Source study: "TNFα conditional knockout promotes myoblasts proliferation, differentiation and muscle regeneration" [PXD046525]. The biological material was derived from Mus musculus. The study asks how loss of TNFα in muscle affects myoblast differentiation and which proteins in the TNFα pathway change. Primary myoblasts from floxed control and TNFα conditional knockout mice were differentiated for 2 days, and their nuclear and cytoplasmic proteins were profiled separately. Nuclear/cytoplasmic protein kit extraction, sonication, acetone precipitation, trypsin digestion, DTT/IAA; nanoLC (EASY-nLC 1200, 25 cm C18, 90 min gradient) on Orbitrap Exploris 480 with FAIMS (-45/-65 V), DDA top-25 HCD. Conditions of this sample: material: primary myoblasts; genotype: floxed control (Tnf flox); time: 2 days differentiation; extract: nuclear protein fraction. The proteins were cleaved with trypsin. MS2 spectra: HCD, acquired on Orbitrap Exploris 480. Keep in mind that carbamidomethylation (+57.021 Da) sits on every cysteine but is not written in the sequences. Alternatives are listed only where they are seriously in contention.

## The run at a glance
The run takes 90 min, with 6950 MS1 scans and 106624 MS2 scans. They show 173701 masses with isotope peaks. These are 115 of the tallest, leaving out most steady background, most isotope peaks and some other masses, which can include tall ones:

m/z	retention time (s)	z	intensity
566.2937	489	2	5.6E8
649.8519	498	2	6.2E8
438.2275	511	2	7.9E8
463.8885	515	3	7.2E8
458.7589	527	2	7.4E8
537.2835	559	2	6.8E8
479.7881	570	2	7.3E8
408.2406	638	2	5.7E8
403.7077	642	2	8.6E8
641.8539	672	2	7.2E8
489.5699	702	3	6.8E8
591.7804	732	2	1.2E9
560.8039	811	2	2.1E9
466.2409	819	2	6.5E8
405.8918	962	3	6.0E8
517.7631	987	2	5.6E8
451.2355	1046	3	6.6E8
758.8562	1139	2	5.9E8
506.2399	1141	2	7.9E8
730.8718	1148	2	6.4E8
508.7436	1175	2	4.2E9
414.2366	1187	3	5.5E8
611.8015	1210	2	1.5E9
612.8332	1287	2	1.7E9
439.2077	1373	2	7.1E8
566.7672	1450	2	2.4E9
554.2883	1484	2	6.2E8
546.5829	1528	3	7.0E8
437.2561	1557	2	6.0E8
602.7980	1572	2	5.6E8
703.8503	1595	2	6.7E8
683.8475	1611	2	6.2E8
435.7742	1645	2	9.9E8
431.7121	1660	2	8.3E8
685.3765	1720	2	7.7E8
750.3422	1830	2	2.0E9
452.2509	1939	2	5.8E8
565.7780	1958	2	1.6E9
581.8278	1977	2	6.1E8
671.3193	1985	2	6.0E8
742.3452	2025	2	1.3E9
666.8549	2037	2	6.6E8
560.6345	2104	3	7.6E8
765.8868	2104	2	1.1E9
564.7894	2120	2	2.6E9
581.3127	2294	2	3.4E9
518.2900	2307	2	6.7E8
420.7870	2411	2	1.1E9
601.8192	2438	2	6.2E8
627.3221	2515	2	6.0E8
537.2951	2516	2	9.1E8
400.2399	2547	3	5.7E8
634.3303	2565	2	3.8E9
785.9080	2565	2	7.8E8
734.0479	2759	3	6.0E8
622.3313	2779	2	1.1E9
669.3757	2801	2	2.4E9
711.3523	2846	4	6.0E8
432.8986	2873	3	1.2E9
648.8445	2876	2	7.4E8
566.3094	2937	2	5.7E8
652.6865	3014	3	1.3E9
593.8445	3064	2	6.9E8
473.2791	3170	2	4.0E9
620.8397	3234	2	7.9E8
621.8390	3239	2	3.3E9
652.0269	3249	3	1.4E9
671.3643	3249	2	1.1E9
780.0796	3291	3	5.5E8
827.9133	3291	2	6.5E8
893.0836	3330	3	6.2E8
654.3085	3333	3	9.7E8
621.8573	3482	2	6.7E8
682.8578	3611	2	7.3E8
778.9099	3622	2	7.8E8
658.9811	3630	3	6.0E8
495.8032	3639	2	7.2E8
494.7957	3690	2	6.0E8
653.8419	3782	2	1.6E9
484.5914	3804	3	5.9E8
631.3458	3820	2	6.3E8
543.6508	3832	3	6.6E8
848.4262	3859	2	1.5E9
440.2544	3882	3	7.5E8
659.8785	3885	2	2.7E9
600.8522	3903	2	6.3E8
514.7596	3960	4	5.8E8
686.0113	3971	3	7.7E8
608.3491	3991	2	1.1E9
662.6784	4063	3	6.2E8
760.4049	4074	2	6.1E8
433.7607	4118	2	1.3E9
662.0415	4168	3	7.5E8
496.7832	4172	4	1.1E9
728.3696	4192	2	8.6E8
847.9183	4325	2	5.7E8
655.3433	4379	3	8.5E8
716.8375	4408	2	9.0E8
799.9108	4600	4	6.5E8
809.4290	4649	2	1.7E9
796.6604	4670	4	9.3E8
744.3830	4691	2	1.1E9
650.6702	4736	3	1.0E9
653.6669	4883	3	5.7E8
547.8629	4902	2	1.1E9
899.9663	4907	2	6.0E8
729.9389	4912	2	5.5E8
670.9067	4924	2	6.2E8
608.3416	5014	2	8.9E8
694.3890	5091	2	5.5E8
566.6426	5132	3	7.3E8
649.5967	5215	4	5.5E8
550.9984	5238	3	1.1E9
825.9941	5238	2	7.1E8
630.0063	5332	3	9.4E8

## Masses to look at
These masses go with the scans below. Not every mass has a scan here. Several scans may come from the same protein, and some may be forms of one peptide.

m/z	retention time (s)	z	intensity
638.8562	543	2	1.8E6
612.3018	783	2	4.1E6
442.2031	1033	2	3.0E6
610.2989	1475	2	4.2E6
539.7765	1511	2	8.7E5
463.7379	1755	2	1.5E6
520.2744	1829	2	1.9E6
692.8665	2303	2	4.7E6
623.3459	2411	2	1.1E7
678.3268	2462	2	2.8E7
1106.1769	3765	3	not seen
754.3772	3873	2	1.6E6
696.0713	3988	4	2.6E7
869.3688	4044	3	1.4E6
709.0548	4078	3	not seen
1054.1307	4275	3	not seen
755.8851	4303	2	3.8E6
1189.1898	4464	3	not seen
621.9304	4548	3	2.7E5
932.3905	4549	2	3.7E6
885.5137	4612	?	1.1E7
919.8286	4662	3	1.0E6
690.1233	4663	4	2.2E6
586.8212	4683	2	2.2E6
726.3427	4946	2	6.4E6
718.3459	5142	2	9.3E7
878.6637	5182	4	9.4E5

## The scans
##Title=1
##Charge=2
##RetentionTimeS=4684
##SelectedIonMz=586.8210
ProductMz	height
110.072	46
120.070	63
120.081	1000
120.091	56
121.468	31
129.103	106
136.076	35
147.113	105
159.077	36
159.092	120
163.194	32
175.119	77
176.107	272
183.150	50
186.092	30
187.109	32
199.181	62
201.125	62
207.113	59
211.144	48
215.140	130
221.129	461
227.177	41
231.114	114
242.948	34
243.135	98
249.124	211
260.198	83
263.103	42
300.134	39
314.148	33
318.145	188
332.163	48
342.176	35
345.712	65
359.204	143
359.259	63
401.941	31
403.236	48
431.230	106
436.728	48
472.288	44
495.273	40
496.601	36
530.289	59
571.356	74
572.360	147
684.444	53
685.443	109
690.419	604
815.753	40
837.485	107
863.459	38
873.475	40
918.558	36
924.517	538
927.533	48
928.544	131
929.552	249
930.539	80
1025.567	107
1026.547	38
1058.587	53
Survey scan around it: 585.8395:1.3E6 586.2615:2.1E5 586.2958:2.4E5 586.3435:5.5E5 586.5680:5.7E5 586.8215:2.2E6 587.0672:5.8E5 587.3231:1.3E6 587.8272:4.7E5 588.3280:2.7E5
Ranked matches:
1. FTSFPSFVLK [99%]
Source protein: Leucine-rich repeat serine/threonine-protein kinase 2 (Lrrk2, Q5S006)
Labelled peaks:
mz,ion
120.081,imm(F)
129.103,y1-H2O
147.113,y1
221.129,a2
231.114,b2-H2O
249.124,b2
260.198,y2
314.148,internal SFP-H2O
318.145,b3-H2O
332.163,internal SFP
345.712,y6++
431.230,internal PSFV
690.419,y6
837.485,y7
924.517,y8
1025.567,y9

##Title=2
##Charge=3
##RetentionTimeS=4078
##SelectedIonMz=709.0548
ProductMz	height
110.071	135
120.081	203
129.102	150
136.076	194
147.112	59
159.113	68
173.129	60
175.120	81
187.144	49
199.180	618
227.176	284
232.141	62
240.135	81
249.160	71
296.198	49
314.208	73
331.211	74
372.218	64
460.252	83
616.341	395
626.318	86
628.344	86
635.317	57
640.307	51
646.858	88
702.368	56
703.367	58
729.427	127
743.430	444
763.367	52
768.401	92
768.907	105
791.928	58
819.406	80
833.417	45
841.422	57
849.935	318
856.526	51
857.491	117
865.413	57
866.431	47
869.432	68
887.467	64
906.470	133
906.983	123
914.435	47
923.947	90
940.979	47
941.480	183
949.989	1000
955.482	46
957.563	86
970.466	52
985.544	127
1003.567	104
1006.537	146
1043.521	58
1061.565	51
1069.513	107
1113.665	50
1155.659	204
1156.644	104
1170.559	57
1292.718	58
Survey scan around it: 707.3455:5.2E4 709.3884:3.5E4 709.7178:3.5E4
Ranked matches:
1. LLSLYNEHGIQQLGVEVGR [99%]
Source protein: Collagen alpha-1(XI) chain (Col11a1, Q61245)
Labelled peaks:
mz,ion
110.071,imm(H)
136.076,imm(Y)
175.120,y1
199.180,a2
227.176,b2
232.141,y2
296.198,b3-H2O
314.208,b3
331.211,y3
460.252,y4
616.341,y6
626.318,b11-NH3++
646.858,y12++
702.368,y13-H2O++
729.427,y7
768.401,y14++
768.907,y14++ isotope
841.422,y15-NH3++
849.935,y15++
857.491,y8
906.470,y16++
940.979,y17-H2O++
941.480,y17-NH3++
949.989,y17++
985.544,y9
1006.537,y18++
1155.659,y11
1292.718,y12

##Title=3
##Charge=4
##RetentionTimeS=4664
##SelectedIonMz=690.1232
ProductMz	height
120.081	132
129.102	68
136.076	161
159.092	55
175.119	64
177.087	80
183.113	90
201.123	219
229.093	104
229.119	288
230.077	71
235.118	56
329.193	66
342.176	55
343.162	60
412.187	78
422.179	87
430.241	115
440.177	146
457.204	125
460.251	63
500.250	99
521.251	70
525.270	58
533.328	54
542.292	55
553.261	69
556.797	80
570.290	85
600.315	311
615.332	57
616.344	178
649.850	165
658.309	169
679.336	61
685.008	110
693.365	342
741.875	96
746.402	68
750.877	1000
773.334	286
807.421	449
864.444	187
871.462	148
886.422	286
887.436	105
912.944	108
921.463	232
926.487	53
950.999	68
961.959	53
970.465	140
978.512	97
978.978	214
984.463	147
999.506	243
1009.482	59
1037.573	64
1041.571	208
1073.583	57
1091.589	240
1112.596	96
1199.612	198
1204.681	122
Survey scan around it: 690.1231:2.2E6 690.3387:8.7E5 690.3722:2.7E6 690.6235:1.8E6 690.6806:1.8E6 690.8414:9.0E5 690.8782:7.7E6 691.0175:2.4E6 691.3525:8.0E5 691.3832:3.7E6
Relative to scan 2, this peptide measures about 632.32 Da heavier. Shared peaks include that scan's y1, y4 and y6.
Ranked matches:
1. KGTQAFLLSLYNEHGIQQLGVEVGR [60%]
Source protein: Collagen alpha-1(XI) chain (Col11a1, Q61245), if the peptide is right
Labelled peaks:
mz,ion
120.081,imm(F)
136.076,imm(Y)
175.119,y1
460.251,y4
542.292,y5-NH3
615.332,b6-H2O
616.344,y6
950.999,b17++
1091.589,b20-NH3++
1204.681,b11-H2O
Probable co-eluting peptide: LDNNLDSVSLLIDHVCSR (3+), giving b2 229.119, b3 343.162, y3 422.179, b4 457.204, y4 521.251, b5 570.290, y5 658.309, y6 773.334, y7 886.422, y8 999.506

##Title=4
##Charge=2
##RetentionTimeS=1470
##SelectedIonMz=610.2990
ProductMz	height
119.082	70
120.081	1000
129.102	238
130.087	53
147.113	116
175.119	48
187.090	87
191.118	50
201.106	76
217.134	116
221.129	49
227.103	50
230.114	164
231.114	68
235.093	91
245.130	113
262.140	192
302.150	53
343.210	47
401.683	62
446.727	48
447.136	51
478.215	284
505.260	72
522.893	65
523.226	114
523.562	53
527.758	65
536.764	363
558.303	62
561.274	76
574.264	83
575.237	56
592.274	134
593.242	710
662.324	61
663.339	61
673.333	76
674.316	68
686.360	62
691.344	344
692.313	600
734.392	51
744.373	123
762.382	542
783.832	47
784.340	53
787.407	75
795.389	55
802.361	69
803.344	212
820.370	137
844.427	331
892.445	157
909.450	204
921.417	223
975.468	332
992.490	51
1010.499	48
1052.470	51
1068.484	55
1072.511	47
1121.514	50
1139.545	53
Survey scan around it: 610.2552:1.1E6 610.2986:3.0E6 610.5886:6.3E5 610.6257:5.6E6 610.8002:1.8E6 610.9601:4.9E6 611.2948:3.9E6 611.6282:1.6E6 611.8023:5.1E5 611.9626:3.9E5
Ranked matches:
1. FPMGTQTNPAR [99%]
Source protein: Collagen alpha-1(XI) chain (Col11a1, Q61245)
Labelled peaks:
mz,ion
120.081,imm(F)
175.119,y1
217.134,a2
245.130,b2
343.210,y3
527.758,y10-H2O++
536.764,y10++
558.303,y5
686.360,y6
787.407,y7
844.427,y8
975.468,y9
1072.511,y10
Probable co-eluting peptide: KTCTTVAFTQVNSEDK (3+), giving y1 147.113, y2 262.140, y4 478.215, b5 592.274, b6 691.344, b7 762.382, b8 909.450, b9 1010.499

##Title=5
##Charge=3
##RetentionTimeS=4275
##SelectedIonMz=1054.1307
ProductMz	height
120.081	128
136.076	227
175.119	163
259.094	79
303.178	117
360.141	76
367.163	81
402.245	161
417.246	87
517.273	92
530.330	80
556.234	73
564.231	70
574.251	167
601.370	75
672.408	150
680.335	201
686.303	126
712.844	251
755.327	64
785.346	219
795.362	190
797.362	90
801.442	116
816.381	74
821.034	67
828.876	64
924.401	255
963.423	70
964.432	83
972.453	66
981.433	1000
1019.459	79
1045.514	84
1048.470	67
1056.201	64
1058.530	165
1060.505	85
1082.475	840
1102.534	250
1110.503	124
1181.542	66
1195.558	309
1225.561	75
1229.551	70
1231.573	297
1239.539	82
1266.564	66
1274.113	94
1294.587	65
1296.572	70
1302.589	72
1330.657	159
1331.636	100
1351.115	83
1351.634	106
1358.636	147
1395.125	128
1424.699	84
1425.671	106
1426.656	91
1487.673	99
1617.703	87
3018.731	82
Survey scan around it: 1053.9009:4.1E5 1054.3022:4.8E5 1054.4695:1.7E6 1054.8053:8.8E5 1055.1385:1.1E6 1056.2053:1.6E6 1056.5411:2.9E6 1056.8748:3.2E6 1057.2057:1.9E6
Ranked matches:
1. VSGSNEPNPVEEGFTEEYLTGEDYDVQR [99%]
Source protein: Collagen alpha-1(XI) chain (Col11a1, Q61245)
Labelled peaks:
mz,ion
120.081,imm(F)
136.076,imm(Y)
175.119,y1
259.094,internal EE
303.178,y2
360.141,internal TEE
402.245,y3
517.273,y4
556.234,b6-H2O
574.251,b6
680.335,y5
785.346,b8
795.362,y6
924.401,y7
963.423,y8-H2O
964.432,b10-NH3
981.433,y8
1048.470,parent-NH3+++
1082.475,y9
1110.503,b11
1195.558,y10
1239.539,b12
1296.572,b13
1358.636,y11
1487.673,y12

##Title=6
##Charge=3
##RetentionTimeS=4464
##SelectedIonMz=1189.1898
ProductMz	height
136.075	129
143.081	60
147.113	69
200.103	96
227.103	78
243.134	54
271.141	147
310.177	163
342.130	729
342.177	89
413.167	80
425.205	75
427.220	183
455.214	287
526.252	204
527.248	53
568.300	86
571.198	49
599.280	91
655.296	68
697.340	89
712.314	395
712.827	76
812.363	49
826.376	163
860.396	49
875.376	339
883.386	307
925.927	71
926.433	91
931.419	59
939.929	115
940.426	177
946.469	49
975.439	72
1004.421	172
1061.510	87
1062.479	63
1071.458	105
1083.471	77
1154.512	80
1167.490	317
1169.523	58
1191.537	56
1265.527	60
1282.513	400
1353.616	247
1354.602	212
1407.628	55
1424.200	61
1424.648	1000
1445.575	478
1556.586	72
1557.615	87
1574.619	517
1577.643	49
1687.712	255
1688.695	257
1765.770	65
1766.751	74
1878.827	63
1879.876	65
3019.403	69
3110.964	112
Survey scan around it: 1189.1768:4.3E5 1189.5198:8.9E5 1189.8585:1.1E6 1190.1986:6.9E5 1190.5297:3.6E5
Ranked matches:
1. AAQAQEPHIDEYAPEDIIEYDYEYGETDYK [99%]
Source protein: Collagen alpha-1(XI) chain (Col11a1, Q61245)
Labelled peaks:
mz,ion
136.075,imm(Y)
143.081,b2
147.113,y1
200.103,internal AQ
227.103,internal EP
243.134,internal IE
271.141,b3
310.177,y2
342.130,internal PED
342.177,b4
413.167,internal APED
425.205,y3
455.214,internal PEDI
526.252,y4
568.300,internal PEDII
599.280,b6
655.296,y5
697.340,internal PEDIIE
712.314,y6
712.827,b13++
875.376,y7
883.386,b16++
931.419,b17-NH3++
939.929,b17++
940.426,b17++ isotope
946.469,b9
1004.421,y8
1061.510,b10
1071.458,y17++
1167.490,y9
1191.537,b21-NH3++
1282.513,y10
1353.616,b12
1407.628,b13-NH3
1424.648,b13
1445.575,y11
1574.619,y12
1687.712,y13
1765.770,b16

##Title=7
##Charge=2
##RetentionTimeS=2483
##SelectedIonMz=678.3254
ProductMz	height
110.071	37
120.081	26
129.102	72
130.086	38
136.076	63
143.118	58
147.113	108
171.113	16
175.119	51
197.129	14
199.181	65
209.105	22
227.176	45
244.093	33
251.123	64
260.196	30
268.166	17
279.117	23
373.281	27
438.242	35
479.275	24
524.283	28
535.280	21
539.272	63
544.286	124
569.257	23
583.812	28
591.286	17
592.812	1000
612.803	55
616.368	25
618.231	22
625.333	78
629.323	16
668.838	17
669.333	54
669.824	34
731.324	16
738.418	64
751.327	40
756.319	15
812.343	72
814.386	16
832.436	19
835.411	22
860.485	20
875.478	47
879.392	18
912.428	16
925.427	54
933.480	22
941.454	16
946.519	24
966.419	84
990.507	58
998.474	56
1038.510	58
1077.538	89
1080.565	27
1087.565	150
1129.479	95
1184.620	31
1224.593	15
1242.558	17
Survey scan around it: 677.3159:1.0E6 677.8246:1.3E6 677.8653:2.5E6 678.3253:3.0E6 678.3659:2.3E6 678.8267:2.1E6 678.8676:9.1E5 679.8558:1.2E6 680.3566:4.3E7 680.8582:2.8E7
Ranked matches:
1. MFSDHLTSYVR [99%]
Source protein: Protein phosphatase 1 regulatory subunit 21 (Ppp1r21, Q3TDD9)
Labelled peaks:
mz,ion
110.071,imm(H)
120.081,imm(F)
136.076,imm(Y)
175.119,y1
251.123,a2
279.117,b2
438.242,y7++
524.283,y4
539.272,y9++
612.803,y10++
618.231,b5
625.333,y5
731.324,b6
738.418,y6
875.478,y7
990.507,y8
1077.538,y9
1224.593,y10
Probable co-eluting peptide: GLPPGTTDQDLIK (2+), giving y1 147.113, b2 171.113, y2 260.196, b3 268.166, y3 373.281, y5 616.368, y10 1087.565, y11 1184.620

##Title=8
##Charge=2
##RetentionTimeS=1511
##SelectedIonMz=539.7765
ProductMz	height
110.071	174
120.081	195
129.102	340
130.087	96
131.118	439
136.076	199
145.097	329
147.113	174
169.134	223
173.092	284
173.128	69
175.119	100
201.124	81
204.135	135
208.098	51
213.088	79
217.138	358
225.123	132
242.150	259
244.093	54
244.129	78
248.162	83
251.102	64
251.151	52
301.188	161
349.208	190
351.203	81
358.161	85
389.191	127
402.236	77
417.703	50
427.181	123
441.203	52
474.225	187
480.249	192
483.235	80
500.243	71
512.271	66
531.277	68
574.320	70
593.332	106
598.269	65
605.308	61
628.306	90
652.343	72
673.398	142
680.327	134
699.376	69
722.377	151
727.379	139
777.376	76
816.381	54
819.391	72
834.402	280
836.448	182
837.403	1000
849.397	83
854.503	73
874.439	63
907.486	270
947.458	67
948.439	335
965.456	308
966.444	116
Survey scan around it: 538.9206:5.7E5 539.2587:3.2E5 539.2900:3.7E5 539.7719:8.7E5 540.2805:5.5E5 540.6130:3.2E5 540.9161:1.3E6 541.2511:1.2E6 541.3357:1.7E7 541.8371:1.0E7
Ranked matches:
1. LQDELMTTK [99%]
Source protein: Protein phosphatase 1 regulatory subunit 21 (Ppp1r21, Q3TDD9)
Labelled peaks:
mz,ion
129.102,y1-H2O
130.087,y1-NH3
147.113,y1
225.123,b2-NH3
242.150,b2
248.162,y2
349.208,y3
358.161,internal DEL
474.225,y8-H2O++
480.249,y4
483.235,y8++
593.332,y5
722.377,y6
819.391,y7-H2O
837.403,y7
947.458,y8-H2O
948.439,y8-NH3
965.456,y8
Probable co-eluting peptide: TAAYVNAIEK (2+), giving b2 173.092, b3 244.129, y5 574.320, y7 836.448, y8 907.486

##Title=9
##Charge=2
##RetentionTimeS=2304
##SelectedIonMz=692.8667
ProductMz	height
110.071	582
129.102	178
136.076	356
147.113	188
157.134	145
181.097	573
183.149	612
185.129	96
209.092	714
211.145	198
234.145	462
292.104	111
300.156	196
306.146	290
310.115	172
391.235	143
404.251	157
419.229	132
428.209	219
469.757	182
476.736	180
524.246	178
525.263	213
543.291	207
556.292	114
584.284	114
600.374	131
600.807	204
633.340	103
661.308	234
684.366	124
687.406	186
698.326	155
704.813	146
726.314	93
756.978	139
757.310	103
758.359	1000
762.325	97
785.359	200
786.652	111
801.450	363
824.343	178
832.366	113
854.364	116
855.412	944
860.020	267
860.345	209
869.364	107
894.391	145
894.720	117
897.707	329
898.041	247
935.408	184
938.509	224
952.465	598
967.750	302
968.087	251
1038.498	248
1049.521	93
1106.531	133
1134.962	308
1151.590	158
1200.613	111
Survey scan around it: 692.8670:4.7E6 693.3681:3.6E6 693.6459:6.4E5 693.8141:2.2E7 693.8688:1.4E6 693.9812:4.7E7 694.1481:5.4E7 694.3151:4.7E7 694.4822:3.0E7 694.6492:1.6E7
Ranked matches:
1. ALDFHNSPVGISK [99%]
Source protein: Collagen alpha-1(XI) chain (Col11a1, Q61245)
Labelled peaks:
mz,ion
110.071,imm(H)
129.102,y1-H2O
147.113,y1
157.134,a2
185.129,b2
234.145,y2
300.156,b3
404.251,y4
469.757,y9++
543.291,y10++
556.292,a5
584.284,b5
600.374,y6
600.807,y11++
687.406,y7
698.326,b6
785.359,b7
801.450,y8
938.509,y9
1038.498,b10
1151.590,b11
1200.613,y11

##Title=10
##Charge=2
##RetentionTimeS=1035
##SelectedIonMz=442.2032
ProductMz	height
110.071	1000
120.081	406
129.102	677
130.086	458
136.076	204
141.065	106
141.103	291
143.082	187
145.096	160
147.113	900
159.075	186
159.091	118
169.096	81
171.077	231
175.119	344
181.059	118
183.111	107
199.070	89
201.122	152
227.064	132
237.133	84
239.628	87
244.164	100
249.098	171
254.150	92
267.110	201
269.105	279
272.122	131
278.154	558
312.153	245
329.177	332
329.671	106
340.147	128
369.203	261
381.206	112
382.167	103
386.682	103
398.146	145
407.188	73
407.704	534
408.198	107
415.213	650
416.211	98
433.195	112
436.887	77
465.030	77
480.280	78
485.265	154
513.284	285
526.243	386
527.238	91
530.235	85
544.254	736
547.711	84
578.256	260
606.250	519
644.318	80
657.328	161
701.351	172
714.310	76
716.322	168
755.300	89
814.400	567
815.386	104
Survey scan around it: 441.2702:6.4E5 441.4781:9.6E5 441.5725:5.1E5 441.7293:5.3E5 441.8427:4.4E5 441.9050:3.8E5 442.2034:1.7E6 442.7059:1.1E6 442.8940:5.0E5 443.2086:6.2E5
Ranked matches:
1. [Gln->pyro-Glu]-QDIEHMK [99%]
Source protein: Collagen alpha-1(XI) chain (Col11a1, Q61245)
Labelled peaks:
mz,ion
110.071,imm(H)
129.102,y1-H2O
130.086,y1-NH3
147.113,y1
199.070,a2
227.064,b2
249.098,internal EH-H2O
267.110,internal EH
269.105,internal HM
278.154,y2
312.153,a3
329.177,y5++
340.147,b3
386.682,y6++
398.146,internal EHM
415.213,y3
433.195,parent-H2O++
526.243,y4-H2O
527.238,y4-NH3
544.254,y4
578.256,a5
606.250,b5
657.328,y5

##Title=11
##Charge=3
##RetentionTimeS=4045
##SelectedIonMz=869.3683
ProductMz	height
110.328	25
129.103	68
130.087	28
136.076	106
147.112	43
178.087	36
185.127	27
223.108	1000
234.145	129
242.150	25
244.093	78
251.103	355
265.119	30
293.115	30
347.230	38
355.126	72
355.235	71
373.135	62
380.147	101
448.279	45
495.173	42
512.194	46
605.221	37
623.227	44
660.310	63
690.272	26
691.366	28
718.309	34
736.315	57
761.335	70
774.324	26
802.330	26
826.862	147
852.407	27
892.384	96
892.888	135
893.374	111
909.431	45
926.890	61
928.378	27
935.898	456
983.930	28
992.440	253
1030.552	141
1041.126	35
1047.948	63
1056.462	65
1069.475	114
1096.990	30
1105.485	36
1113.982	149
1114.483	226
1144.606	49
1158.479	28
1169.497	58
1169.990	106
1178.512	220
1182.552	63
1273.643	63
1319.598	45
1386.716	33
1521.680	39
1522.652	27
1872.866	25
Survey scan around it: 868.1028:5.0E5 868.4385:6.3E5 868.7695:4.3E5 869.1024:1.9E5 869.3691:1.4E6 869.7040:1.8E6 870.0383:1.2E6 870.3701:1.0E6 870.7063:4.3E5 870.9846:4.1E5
Ranked matches:
1. SYEDQLSMMSDHLCSMNETLSK [99%]
Source protein: Protein phosphatase 1 regulatory subunit 21 (Ppp1r21, Q3TDD9)
Labelled peaks:
mz,ion
129.103,y1-H2O
130.087,y1-NH3
136.076,imm(Y)
147.112,y1
223.108,a2
234.145,y2
242.150,internal QL
244.093,internal DQ
251.103,b2
265.119,internal YE-CO
293.115,internal YE
347.230,y3
355.126,internal EDQ-H2O
373.135,internal EDQ
380.147,b3
448.279,y4
495.173,b4
605.221,b5-H2O
623.227,b5
660.310,y11++
691.366,y6
718.309,b6-H2O
736.315,b6
761.335,y13++
826.862,y14++
892.384,y15++
892.888,y15++ isotope
909.431,y8
926.890,y16-H2O++
935.898,y16++
983.930,y17-NH3++
992.440,y17++
1047.948,y18-NH3++
1056.462,y18++
1069.475,y9
1105.485,y19-NH3++
1113.982,y19++
1114.483,y19++ isotope
1169.497,y20-H2O++
1169.990,y20-NH3++
1178.512,y20++
1182.552,y10
1319.598,y11
1521.680,y13

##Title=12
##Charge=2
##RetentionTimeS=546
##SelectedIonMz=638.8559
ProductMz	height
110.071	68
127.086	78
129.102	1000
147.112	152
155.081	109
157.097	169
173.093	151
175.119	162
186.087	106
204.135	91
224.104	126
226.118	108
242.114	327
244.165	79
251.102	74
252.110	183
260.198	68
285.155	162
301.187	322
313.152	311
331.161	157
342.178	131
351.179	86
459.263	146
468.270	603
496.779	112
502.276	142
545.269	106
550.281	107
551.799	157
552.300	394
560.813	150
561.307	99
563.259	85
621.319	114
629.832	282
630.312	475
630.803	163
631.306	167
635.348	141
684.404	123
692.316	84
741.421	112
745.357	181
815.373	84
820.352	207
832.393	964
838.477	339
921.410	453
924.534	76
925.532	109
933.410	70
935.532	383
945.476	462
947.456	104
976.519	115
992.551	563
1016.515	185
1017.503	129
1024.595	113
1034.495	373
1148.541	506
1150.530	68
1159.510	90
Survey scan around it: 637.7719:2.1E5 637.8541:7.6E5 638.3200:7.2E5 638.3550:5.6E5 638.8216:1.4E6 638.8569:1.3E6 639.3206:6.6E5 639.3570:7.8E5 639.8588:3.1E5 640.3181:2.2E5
Ranked matches:
1. GVQGPPGPTGKPGK [99%]
Source protein: Collagen alpha-1(XI) chain (Col11a1, Q61245)
Labelled peaks:
mz,ion
129.102,a2
147.112,y1
157.097,b2
204.135,y2
285.155,b3
301.187,y3
313.152,internal GPTG
342.178,b4
459.263,y10-H2O++
468.270,y10++
496.779,y11++
551.799,y12-H2O++
552.300,y12-NH3++
560.813,y12++
684.404,y7
741.421,y8
838.477,y9
935.532,y10
976.519,b11
992.551,y11

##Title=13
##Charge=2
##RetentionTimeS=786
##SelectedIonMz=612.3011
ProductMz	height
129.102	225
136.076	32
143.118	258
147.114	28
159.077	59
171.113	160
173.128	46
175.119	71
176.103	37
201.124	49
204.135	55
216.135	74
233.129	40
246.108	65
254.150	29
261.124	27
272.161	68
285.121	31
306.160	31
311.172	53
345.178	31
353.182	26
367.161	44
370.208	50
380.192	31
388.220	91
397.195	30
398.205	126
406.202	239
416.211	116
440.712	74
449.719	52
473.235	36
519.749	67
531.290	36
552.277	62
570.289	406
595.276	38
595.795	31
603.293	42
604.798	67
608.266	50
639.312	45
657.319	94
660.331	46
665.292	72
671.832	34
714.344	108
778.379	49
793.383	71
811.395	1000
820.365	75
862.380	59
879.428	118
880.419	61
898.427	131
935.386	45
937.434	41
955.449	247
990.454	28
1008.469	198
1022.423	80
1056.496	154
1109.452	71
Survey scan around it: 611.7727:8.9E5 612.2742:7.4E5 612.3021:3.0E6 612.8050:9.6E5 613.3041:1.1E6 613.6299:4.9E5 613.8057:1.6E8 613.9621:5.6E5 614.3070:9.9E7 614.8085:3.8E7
Ranked matches:
1. SKETLTEEMR [90%]
Source protein: Protein phosphatase 1 regulatory subunit 21 (Ppp1r21, Q3TDD9)
Labelled peaks:
mz,ion
175.119,y1
216.135,b2
306.160,y2
345.178,b3
603.293,parent-H2O++
665.292,y5
778.379,y6
879.428,y7
990.454,y8-H2O
1008.469,y8
Probable co-eluting peptide: LSSDCEDQIR (2+), giving b2 201.124, y4 531.290, y5 660.331, y6 820.365, y7 935.386, y8 1022.423, y9 1109.452

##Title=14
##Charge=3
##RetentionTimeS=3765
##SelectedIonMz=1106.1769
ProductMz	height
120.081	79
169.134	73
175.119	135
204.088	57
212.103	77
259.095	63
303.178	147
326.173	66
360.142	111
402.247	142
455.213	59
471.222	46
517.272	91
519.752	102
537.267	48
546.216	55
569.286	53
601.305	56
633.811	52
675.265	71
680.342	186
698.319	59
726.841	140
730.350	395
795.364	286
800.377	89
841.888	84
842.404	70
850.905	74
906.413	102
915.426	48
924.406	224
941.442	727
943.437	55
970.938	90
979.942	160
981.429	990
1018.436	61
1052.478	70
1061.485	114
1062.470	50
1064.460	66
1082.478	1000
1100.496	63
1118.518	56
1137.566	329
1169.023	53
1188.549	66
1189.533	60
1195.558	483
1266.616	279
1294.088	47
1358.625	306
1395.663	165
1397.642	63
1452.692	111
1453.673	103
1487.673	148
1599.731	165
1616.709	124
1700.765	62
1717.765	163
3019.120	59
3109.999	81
Compared with scan 5, the neutral mass is about 156.14 Da heavier. Recurring here: that scan's y5, y6, y7, y8, y9, y10, y11 and y12. Moved by the same mass: that scan's b11 to 1266.616 (b12 here), b12 to 1395.663 (b13 here), b13 to 1452.692 (b14 here).
Ranked matches:
1. RVSGSNEPNPVEEGFTEEYLTGEDYDVQR [90%]
Source protein: Collagen alpha-1(XI) chain (Col11a1, Q61245)
Labelled peaks:
mz,ion
120.081,b2-NH3++
175.119,y1
212.103,internal PN
259.095,internal EE
303.178,y2
326.173,internal PVE
360.142,internal TEE
402.247,y3
455.213,internal PVEE
471.222,b9++
517.272,y4
519.752,b10++
537.267,internal PNPVE
569.286,b11++
601.305,b6
633.811,b12++
680.342,y5
698.319,b13++
726.841,b14++
730.350,b7
795.364,y6
800.377,b15++
841.888,b16-H2O++
850.905,b16++
906.413,y7-H2O
915.426,b17++
924.406,y7
941.442,b9
970.938,b18-H2O++
979.942,b18++
981.429,y8
1052.478,b19-H2O++
1061.485,b19++
1064.460,y9-H2O
1082.478,y9
1100.496,parent-NH3+++
1137.566,b11
1188.549,y20++
1195.558,y10
1266.616,b12
1294.088,y22++
1358.625,y11
1395.663,b13
1452.692,b14
1487.673,y12
1599.731,b15
1616.709,y13
1700.765,b16
1717.765,y14

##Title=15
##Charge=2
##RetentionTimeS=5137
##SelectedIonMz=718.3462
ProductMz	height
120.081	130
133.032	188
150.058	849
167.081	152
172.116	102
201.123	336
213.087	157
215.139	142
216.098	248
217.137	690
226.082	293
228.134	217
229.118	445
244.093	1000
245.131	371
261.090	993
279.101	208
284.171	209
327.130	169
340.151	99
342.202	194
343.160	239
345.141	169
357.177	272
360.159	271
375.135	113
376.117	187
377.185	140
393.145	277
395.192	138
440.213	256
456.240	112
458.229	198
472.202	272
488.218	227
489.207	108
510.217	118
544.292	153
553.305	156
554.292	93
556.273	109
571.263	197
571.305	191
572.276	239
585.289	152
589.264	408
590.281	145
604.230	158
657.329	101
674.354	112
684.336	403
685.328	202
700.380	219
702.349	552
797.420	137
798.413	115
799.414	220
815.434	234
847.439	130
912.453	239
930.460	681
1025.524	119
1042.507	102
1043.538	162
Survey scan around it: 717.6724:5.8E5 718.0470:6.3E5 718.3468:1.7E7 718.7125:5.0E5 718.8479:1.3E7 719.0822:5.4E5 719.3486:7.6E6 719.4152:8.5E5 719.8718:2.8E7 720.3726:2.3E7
Ranked matches:
1. MLDQTLLDLNEM [99%]
Source protein: Isoform 2 of Tropomyosin alpha-3 chain (Tpm3, P21107-2) (or a close relative)
Labelled peaks:
mz,ion
150.058,y1
201.123,internal LD-CO
215.139,internal TL
216.098,internal DQ-CO
217.137,a2
228.134,internal LN
229.118,internal LD
244.093,internal DQ
245.131,b2
261.090,y2-H2O
279.101,y2
327.130,internal DQT-H2O
342.202,internal LLD
343.160,internal DLN
345.141,internal DQT
357.177,internal LDQ
360.159,b3
375.135,y3-H2O
376.117,y3-NH3
393.145,y3
472.202,internal DLNE
488.218,b4
589.264,b5
604.230,y5-NH3
674.354,a6
684.336,b6-H2O
685.328,b6-NH3
702.349,b6
797.420,b7-H2O
798.413,b7-NH3
815.434,b7
912.453,b8-H2O
930.460,b8
1043.538,b9

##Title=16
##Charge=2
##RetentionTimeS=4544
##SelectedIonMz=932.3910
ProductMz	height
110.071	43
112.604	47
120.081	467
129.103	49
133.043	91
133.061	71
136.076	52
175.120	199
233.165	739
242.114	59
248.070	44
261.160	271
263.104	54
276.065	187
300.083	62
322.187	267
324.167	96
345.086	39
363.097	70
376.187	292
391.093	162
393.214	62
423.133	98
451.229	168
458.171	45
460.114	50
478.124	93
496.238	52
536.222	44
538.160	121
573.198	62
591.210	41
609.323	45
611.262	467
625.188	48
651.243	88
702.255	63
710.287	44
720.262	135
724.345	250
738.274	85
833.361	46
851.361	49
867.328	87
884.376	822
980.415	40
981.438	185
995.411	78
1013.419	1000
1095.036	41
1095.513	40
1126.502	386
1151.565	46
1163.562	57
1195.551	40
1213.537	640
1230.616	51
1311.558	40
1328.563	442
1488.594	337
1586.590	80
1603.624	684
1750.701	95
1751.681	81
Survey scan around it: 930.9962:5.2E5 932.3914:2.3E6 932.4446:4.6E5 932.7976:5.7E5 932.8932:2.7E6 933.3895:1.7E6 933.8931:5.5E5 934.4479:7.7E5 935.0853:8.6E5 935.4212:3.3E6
Ranked matches:
1. IFDCDSLECLCEFR [99%]
Source protein: p21-activated protein kinase-interacting protein 1 (Pak1ip1, Q9DCE5)
Labelled peaks:
mz,ion
120.081,imm(F)
133.043,imm(C(cam))
175.120,y1
233.165,a2
248.070,internal DC-CO
261.160,b2
263.104,internal FD
276.065,internal DC
322.187,y2
345.086,internal CDS-H2O
363.097,internal CDS
376.187,b3
391.093,internal DCD
423.133,internal FDC
451.229,y3
478.124,internal DCDS
536.222,b4
538.160,internal FDCD
611.262,y4
651.243,b5
710.287,a6
720.262,b6-H2O
724.345,y5
738.274,b6
851.361,b7
867.328,y13-NH3++
884.376,y6
995.411,y7-H2O
1013.419,y7
1126.502,y8
1213.537,y9
1328.563,y10
1488.594,y11
1586.590,y12-NH3
1603.624,y12
1750.701,y13

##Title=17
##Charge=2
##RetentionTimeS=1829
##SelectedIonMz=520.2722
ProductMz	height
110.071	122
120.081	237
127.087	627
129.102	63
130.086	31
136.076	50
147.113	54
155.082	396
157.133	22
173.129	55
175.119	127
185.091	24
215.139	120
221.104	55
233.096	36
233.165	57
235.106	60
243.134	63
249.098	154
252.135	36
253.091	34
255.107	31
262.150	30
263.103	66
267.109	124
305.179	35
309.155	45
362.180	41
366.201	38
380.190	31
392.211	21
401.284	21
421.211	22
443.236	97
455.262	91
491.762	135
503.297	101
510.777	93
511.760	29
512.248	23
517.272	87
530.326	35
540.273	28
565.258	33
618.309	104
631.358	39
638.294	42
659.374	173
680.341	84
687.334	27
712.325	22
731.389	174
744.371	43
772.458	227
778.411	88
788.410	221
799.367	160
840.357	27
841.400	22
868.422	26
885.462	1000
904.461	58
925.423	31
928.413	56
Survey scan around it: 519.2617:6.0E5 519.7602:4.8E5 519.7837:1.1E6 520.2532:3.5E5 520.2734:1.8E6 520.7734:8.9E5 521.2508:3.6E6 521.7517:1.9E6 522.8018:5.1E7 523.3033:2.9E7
Ranked matches:
1. GPPGPMGLTGR [99%]
Source protein: Collagen alpha-1(XI) chain (Col11a1, Q61245)
Labelled peaks:
mz,ion
127.087,a2
155.082,b2
175.119,y1
215.139,internal LT
252.135,b3
309.155,b4
366.201,y7++
443.236,y9++
491.762,y10++
503.297,y5
511.760,parent-NH3++
731.389,y7
788.410,y8
885.462,y9

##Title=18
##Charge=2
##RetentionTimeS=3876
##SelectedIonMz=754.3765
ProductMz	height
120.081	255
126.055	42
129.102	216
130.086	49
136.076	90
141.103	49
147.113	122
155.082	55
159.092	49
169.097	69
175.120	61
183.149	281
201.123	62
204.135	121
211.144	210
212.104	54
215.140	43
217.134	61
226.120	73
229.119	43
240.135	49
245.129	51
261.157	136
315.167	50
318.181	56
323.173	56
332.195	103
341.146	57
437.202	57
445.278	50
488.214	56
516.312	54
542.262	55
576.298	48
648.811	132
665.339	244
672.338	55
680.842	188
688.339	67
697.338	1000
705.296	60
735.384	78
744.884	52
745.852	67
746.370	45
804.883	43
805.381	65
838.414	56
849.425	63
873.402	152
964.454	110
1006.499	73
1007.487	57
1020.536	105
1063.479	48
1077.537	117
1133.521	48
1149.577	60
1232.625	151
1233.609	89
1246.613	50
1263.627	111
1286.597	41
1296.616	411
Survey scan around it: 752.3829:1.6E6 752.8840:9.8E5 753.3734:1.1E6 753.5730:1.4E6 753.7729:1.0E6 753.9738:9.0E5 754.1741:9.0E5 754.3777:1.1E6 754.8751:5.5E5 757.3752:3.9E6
Ranked matches:
1. FPNEFDELAIQGK [99%]
Source protein: Leucine-rich repeat serine/threonine-protein kinase 2 (Lrrk2, Q5S006)
Labelled peaks:
mz,ion
120.081,imm(F)
129.102,y1-H2O
130.086,y1-NH3
147.113,y1
204.135,y2
217.134,a2
245.129,b2
315.167,y3-NH3
332.195,y3
341.146,internal PNE
445.278,y4
488.214,b4
516.312,y5
672.338,y12-NH3++
680.842,y12++
745.852,parent-NH3++
1020.536,y9
1063.479,b9
1149.577,y10
1246.613,y11-NH3
1263.627,y11
1286.597,b11-H2O

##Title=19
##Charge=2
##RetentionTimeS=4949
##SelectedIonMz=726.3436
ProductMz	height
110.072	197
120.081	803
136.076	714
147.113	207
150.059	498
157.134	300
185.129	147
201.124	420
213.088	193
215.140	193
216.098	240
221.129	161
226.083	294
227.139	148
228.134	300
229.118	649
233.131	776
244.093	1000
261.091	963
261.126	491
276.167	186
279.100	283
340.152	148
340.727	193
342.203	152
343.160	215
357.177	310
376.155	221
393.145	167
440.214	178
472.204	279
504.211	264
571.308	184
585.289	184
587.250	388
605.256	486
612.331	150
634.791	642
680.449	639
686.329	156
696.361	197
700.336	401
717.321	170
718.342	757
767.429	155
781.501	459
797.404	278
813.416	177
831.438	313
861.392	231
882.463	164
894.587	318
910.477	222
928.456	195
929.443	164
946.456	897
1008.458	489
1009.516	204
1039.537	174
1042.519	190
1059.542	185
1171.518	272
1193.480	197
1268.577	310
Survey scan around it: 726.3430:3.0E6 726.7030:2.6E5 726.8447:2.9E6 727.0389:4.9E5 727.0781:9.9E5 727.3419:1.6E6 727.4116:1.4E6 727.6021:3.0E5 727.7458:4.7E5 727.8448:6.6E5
Compared with scan 15, the neutral mass is about 15.99 Da heavier. The peaks in common include that scan's y1, y2 and y3. Moved by the same mass: that scan's b2 to 261.126, b3 to 376.155, b4 to 504.211, b5 to 605.256, b6 to 718.342.
Ranked matches:
1. M[Oxidation]LDQTLLDLNEM [99%]
Source protein: Isoform 2 of Tropomyosin alpha-3 chain (Tpm3, P21107-2) (or a close relative)
Labelled peaks:
mz,ion
150.059,y1
233.131,a2
261.091,y2-H2O
261.126,b2
279.100,y2
342.203,internal LLD
343.160,internal DLN
357.177,internal LDQ
376.155,b3
393.145,y3
440.214,b4-CH4SO
472.204,internal DLNE
504.211,b4
587.250,b5-H2O
605.256,b5
700.336,b6-H2O
717.321,y6-NH3
718.342,b6
767.429,b7-CH4SO
813.416,b7-H2O
831.438,b7
882.463,b8-CH4SO
928.456,b8-H2O
929.443,b8-NH3
946.456,b8
1042.519,b9-NH3
1059.542,b9

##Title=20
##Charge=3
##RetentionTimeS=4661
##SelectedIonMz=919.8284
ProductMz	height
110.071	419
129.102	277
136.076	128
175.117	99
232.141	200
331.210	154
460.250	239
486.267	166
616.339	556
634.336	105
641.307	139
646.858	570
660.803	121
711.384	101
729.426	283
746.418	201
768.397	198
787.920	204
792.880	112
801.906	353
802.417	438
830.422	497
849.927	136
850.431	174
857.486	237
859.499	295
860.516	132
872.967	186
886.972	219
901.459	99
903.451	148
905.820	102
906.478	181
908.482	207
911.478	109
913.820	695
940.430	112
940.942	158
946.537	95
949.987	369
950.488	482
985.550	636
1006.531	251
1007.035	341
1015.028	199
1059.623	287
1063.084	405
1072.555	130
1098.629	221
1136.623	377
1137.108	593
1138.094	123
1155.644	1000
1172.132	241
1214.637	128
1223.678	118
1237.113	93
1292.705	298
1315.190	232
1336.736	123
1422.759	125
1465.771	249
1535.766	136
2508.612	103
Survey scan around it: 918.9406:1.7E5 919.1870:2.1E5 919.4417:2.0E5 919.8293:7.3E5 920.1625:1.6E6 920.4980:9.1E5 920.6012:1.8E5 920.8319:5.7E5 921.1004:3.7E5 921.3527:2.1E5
Compared with scan 2, this peptide measures about 632.32 Da heavier. Recurring here: that scan's y11, y12, y12++, y14++, y15++, y16++, y17++ and y18++. Moved by the same mass: that scan's b2 to 859.499 (b8 here), b3 to 946.537 (b9 here).
Ranked matches:
1. KGTQAFLLSLYNEHGIQQLGVEVGR [99%]
Source protein: Collagen alpha-1(XI) chain (Col11a1, Q61245)
Labelled peaks:
mz,ion
110.071,imm(H)
136.076,imm(Y)
175.117,y1
232.141,y2
331.210,y3
460.250,y4
486.267,b5
616.339,y6
646.858,y12++
711.384,y13++
729.426,y7
746.418,b7
768.397,y14++
801.906,b14++
830.422,b15++
849.927,y15++
850.431,y15++ isotope
857.486,y8
859.499,b8
886.972,b16++
906.478,y16++
913.820,parent-H2O+++
946.537,b9
949.987,y17++
950.488,y17++ isotope
985.550,y9
1006.531,y18++
1007.035,y18++ isotope
1015.028,b18++
1059.623,b10
1063.084,y19++
1098.629,y10
1136.623,y20++
1155.644,y11
1172.132,y21++
1292.705,y12
1315.190,y24++
1336.736,b12
1465.771,b13
1535.766,y14

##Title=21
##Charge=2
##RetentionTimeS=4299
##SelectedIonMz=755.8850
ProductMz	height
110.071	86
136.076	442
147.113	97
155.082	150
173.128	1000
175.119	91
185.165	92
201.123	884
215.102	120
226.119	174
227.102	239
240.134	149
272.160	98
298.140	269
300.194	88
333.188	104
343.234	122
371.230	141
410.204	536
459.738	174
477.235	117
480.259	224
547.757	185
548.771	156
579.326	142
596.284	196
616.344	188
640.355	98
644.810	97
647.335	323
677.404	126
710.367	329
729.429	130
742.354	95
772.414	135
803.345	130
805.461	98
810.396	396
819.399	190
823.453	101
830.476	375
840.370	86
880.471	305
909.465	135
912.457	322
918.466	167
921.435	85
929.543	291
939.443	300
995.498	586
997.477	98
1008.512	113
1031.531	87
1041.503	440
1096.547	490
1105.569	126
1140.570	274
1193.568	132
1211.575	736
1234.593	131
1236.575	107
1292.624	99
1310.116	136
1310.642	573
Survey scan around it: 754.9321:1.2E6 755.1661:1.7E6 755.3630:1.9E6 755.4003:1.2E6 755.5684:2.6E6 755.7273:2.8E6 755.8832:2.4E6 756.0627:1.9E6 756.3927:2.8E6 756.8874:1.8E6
Ranked matches:
1. SIVDTN[Deamidated]GIMVFGTR [99%]
Source protein: Collagen alpha-1(XI) chain (Col11a1, Q61245)
Labelled peaks:
mz,ion
173.128,a2
175.119,y1
201.123,b2
215.102,internal VD
300.194,b3
333.188,y3
480.259,y4
579.326,y5
710.367,y6
823.453,y7
880.471,y8
995.498,y9
1096.547,y10
1193.568,y11-H2O
1211.575,y11
1292.624,y12-H2O
1310.642,y12

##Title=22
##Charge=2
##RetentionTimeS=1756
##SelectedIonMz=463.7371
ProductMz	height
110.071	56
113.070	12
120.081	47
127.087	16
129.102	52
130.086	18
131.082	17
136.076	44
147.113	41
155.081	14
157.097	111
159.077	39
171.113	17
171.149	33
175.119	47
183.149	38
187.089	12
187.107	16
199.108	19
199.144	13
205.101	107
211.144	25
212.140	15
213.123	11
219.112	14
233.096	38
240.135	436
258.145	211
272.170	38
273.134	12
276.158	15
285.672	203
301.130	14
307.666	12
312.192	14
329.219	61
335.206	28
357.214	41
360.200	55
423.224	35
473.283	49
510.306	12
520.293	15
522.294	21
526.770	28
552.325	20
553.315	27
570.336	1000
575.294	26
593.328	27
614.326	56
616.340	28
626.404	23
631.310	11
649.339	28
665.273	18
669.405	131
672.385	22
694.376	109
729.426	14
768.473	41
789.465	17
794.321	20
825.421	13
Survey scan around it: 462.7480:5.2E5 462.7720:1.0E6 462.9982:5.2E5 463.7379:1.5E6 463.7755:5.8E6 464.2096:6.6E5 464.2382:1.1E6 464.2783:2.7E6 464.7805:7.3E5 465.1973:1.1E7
Ranked matches:
1. TMTAVFEK [99%]
Source protein: Protein phosphatase 1 regulatory subunit 21 (Ppp1r21, Q3TDD9)
Labelled peaks:
mz,ion
120.081,imm(F)
129.102,y1-H2O
130.086,y1-NH3
147.113,y1
205.101,a2
233.096,b2
258.145,y2-H2O
276.158,y2
423.224,y3
522.294,y4
593.328,y5
694.376,y6
825.421,y7
Probable co-eluting peptide: ASVVPLGAGR (2+), giving b2 159.077, y1 175.119, b4 357.214, y4 360.200, y5 473.283, y6 570.336, y7 669.405, y8 768.473

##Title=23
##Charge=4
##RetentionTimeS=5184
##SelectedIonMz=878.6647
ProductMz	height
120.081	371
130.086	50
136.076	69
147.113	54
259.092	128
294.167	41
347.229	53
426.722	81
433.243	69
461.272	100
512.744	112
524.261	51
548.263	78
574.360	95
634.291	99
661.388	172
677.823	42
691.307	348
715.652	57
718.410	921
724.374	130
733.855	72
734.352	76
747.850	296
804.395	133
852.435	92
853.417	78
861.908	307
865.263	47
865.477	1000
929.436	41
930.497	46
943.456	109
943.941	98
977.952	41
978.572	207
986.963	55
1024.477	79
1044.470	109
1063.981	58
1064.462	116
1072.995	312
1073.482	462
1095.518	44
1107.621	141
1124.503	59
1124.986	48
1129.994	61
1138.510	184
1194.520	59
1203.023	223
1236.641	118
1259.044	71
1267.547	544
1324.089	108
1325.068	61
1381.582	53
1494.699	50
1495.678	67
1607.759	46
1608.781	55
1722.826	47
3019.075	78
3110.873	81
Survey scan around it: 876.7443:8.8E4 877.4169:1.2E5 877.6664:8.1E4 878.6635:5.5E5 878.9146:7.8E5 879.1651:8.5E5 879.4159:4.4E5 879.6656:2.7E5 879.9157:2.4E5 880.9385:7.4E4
Ranked matches:
1. RHTESIQGDAGDNILDYSDGMEEIFGSLNSLK [99%]
Source protein: Collagen alpha-1(XI) chain (Col11a1, Q61245)
Labelled peaks:
mz,ion
120.081,imm(F)
130.086,y1-NH3
136.076,imm(Y)
147.113,y1
259.092,internal EE
294.167,b2
347.229,y3
426.722,b7++
433.243,y8++
461.272,y4
512.744,b9++
524.261,b4
548.263,b10++
574.360,y5
634.291,b12++
661.388,y6
691.307,b13++
715.652,b20+++
718.410,y7
724.374,b6
747.850,b14++
804.395,b15++
852.435,b7
861.908,b16++
865.477,y8
943.456,b17++
943.941,y17-H2O++
977.952,b18-H2O++
978.572,y9
986.963,b18++
1024.477,b9
1044.470,b19++
1063.981,b20-H2O++
1064.462,b20-NH3++
1072.995,b20++
1095.518,b10
1107.621,y10
1129.994,b21-NH3++
1138.510,b21++
1194.520,b22-NH3++
1203.023,b22++
1236.641,y11
1259.044,b23-NH3++
1267.547,b12
1324.089,b24++
1494.699,b14
1607.759,b15
1608.781,y15-H2O
1722.826,b16

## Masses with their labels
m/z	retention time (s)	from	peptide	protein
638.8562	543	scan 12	GVQGPPGPTGKPGK	Col11a1
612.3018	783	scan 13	SKETLTEEMR	Ppp1r21
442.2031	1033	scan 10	[Gln->pyro-Glu]-QDIEHMK	Col11a1
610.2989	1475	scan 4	FPMGTQTNPAR	Col11a1
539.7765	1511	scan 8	LQDELMTTK	Ppp1r21
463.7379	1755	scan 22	TMTAVFEK	Ppp1r21
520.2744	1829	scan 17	GPPGPMGLTGR	Col11a1
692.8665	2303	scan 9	ALDFHNSPVGISK	Col11a1
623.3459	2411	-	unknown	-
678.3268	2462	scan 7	MFSDHLTSYVR	Ppp1r21
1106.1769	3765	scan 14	RVSGSNEPNPVEEGFTEEYLTGEDYDVQR	Col11a1
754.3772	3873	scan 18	FPNEFDELAIQGK	Lrrk2
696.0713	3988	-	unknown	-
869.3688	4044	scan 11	SYEDQLSMMSDHLCSMNETLSK	Ppp1r21
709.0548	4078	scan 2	LLSLYNEHGIQQLGVEVGR	Col11a1
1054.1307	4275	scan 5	VSGSNEPNPVEEGFTEEYLTGEDYDVQR	Col11a1
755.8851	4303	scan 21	SIVDTN[Deamidated]GIMVFGTR	Col11a1
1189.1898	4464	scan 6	AAQAQEPHIDEYAPEDIIEYDYEYGETDYK	Col11a1
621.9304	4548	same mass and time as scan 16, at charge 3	IFDCDSLECLCEFR	Pak1ip1
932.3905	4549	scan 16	IFDCDSLECLCEFR	Pak1ip1
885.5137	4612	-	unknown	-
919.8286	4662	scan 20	KGTQAFLLSLYNEHGIQQLGVEVGR	Col11a1
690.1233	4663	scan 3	KGTQAFLLSLYNEHGIQQLGVEVGR (uncertain)	Col11a1, if the peptide is right
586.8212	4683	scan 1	FTSFPSFVLK	Lrrk2
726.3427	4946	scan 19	M[Oxidation]LDQTLLDLNEM	Tpm3 (or a close relative)
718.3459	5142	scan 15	MLDQTLLDLNEM	Tpm3 (or a close relative)
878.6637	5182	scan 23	RHTESIQGDAGDNILDYSDGMEEIFGSLNSLK	Col11a1

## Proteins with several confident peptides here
- Scans 1 and 18: 2 peptides of Leucine-rich repeat serine/threonine-protein kinase 2 (Lrrk2, Q5S006). These scans cover residues 1047-1056 and 2079-2091 of its 2527 residues.
- Scans 2, 4, 5, 6, 9, 10, 12, 14, 17, 20, 21 and 23: 12 peptides of Collagen alpha-1(XI) chain (Col11a1, Q61245). These scans cover residues 43-55, 108-132, 195-208, 248-277, 322-350, 527-537, 563-576 and 1554-1603 of its 1804 residues. Scan 3 may belong here too.
- Scans 7, 8, 11, 13 and 22: 5 peptides of Protein phosphatase 1 regulatory subunit 21 (Ppp1r21, Q3TDD9). These scans cover residues 341-351, 390-397, 709-718, 727-735 and 737-758 of its 780 residues.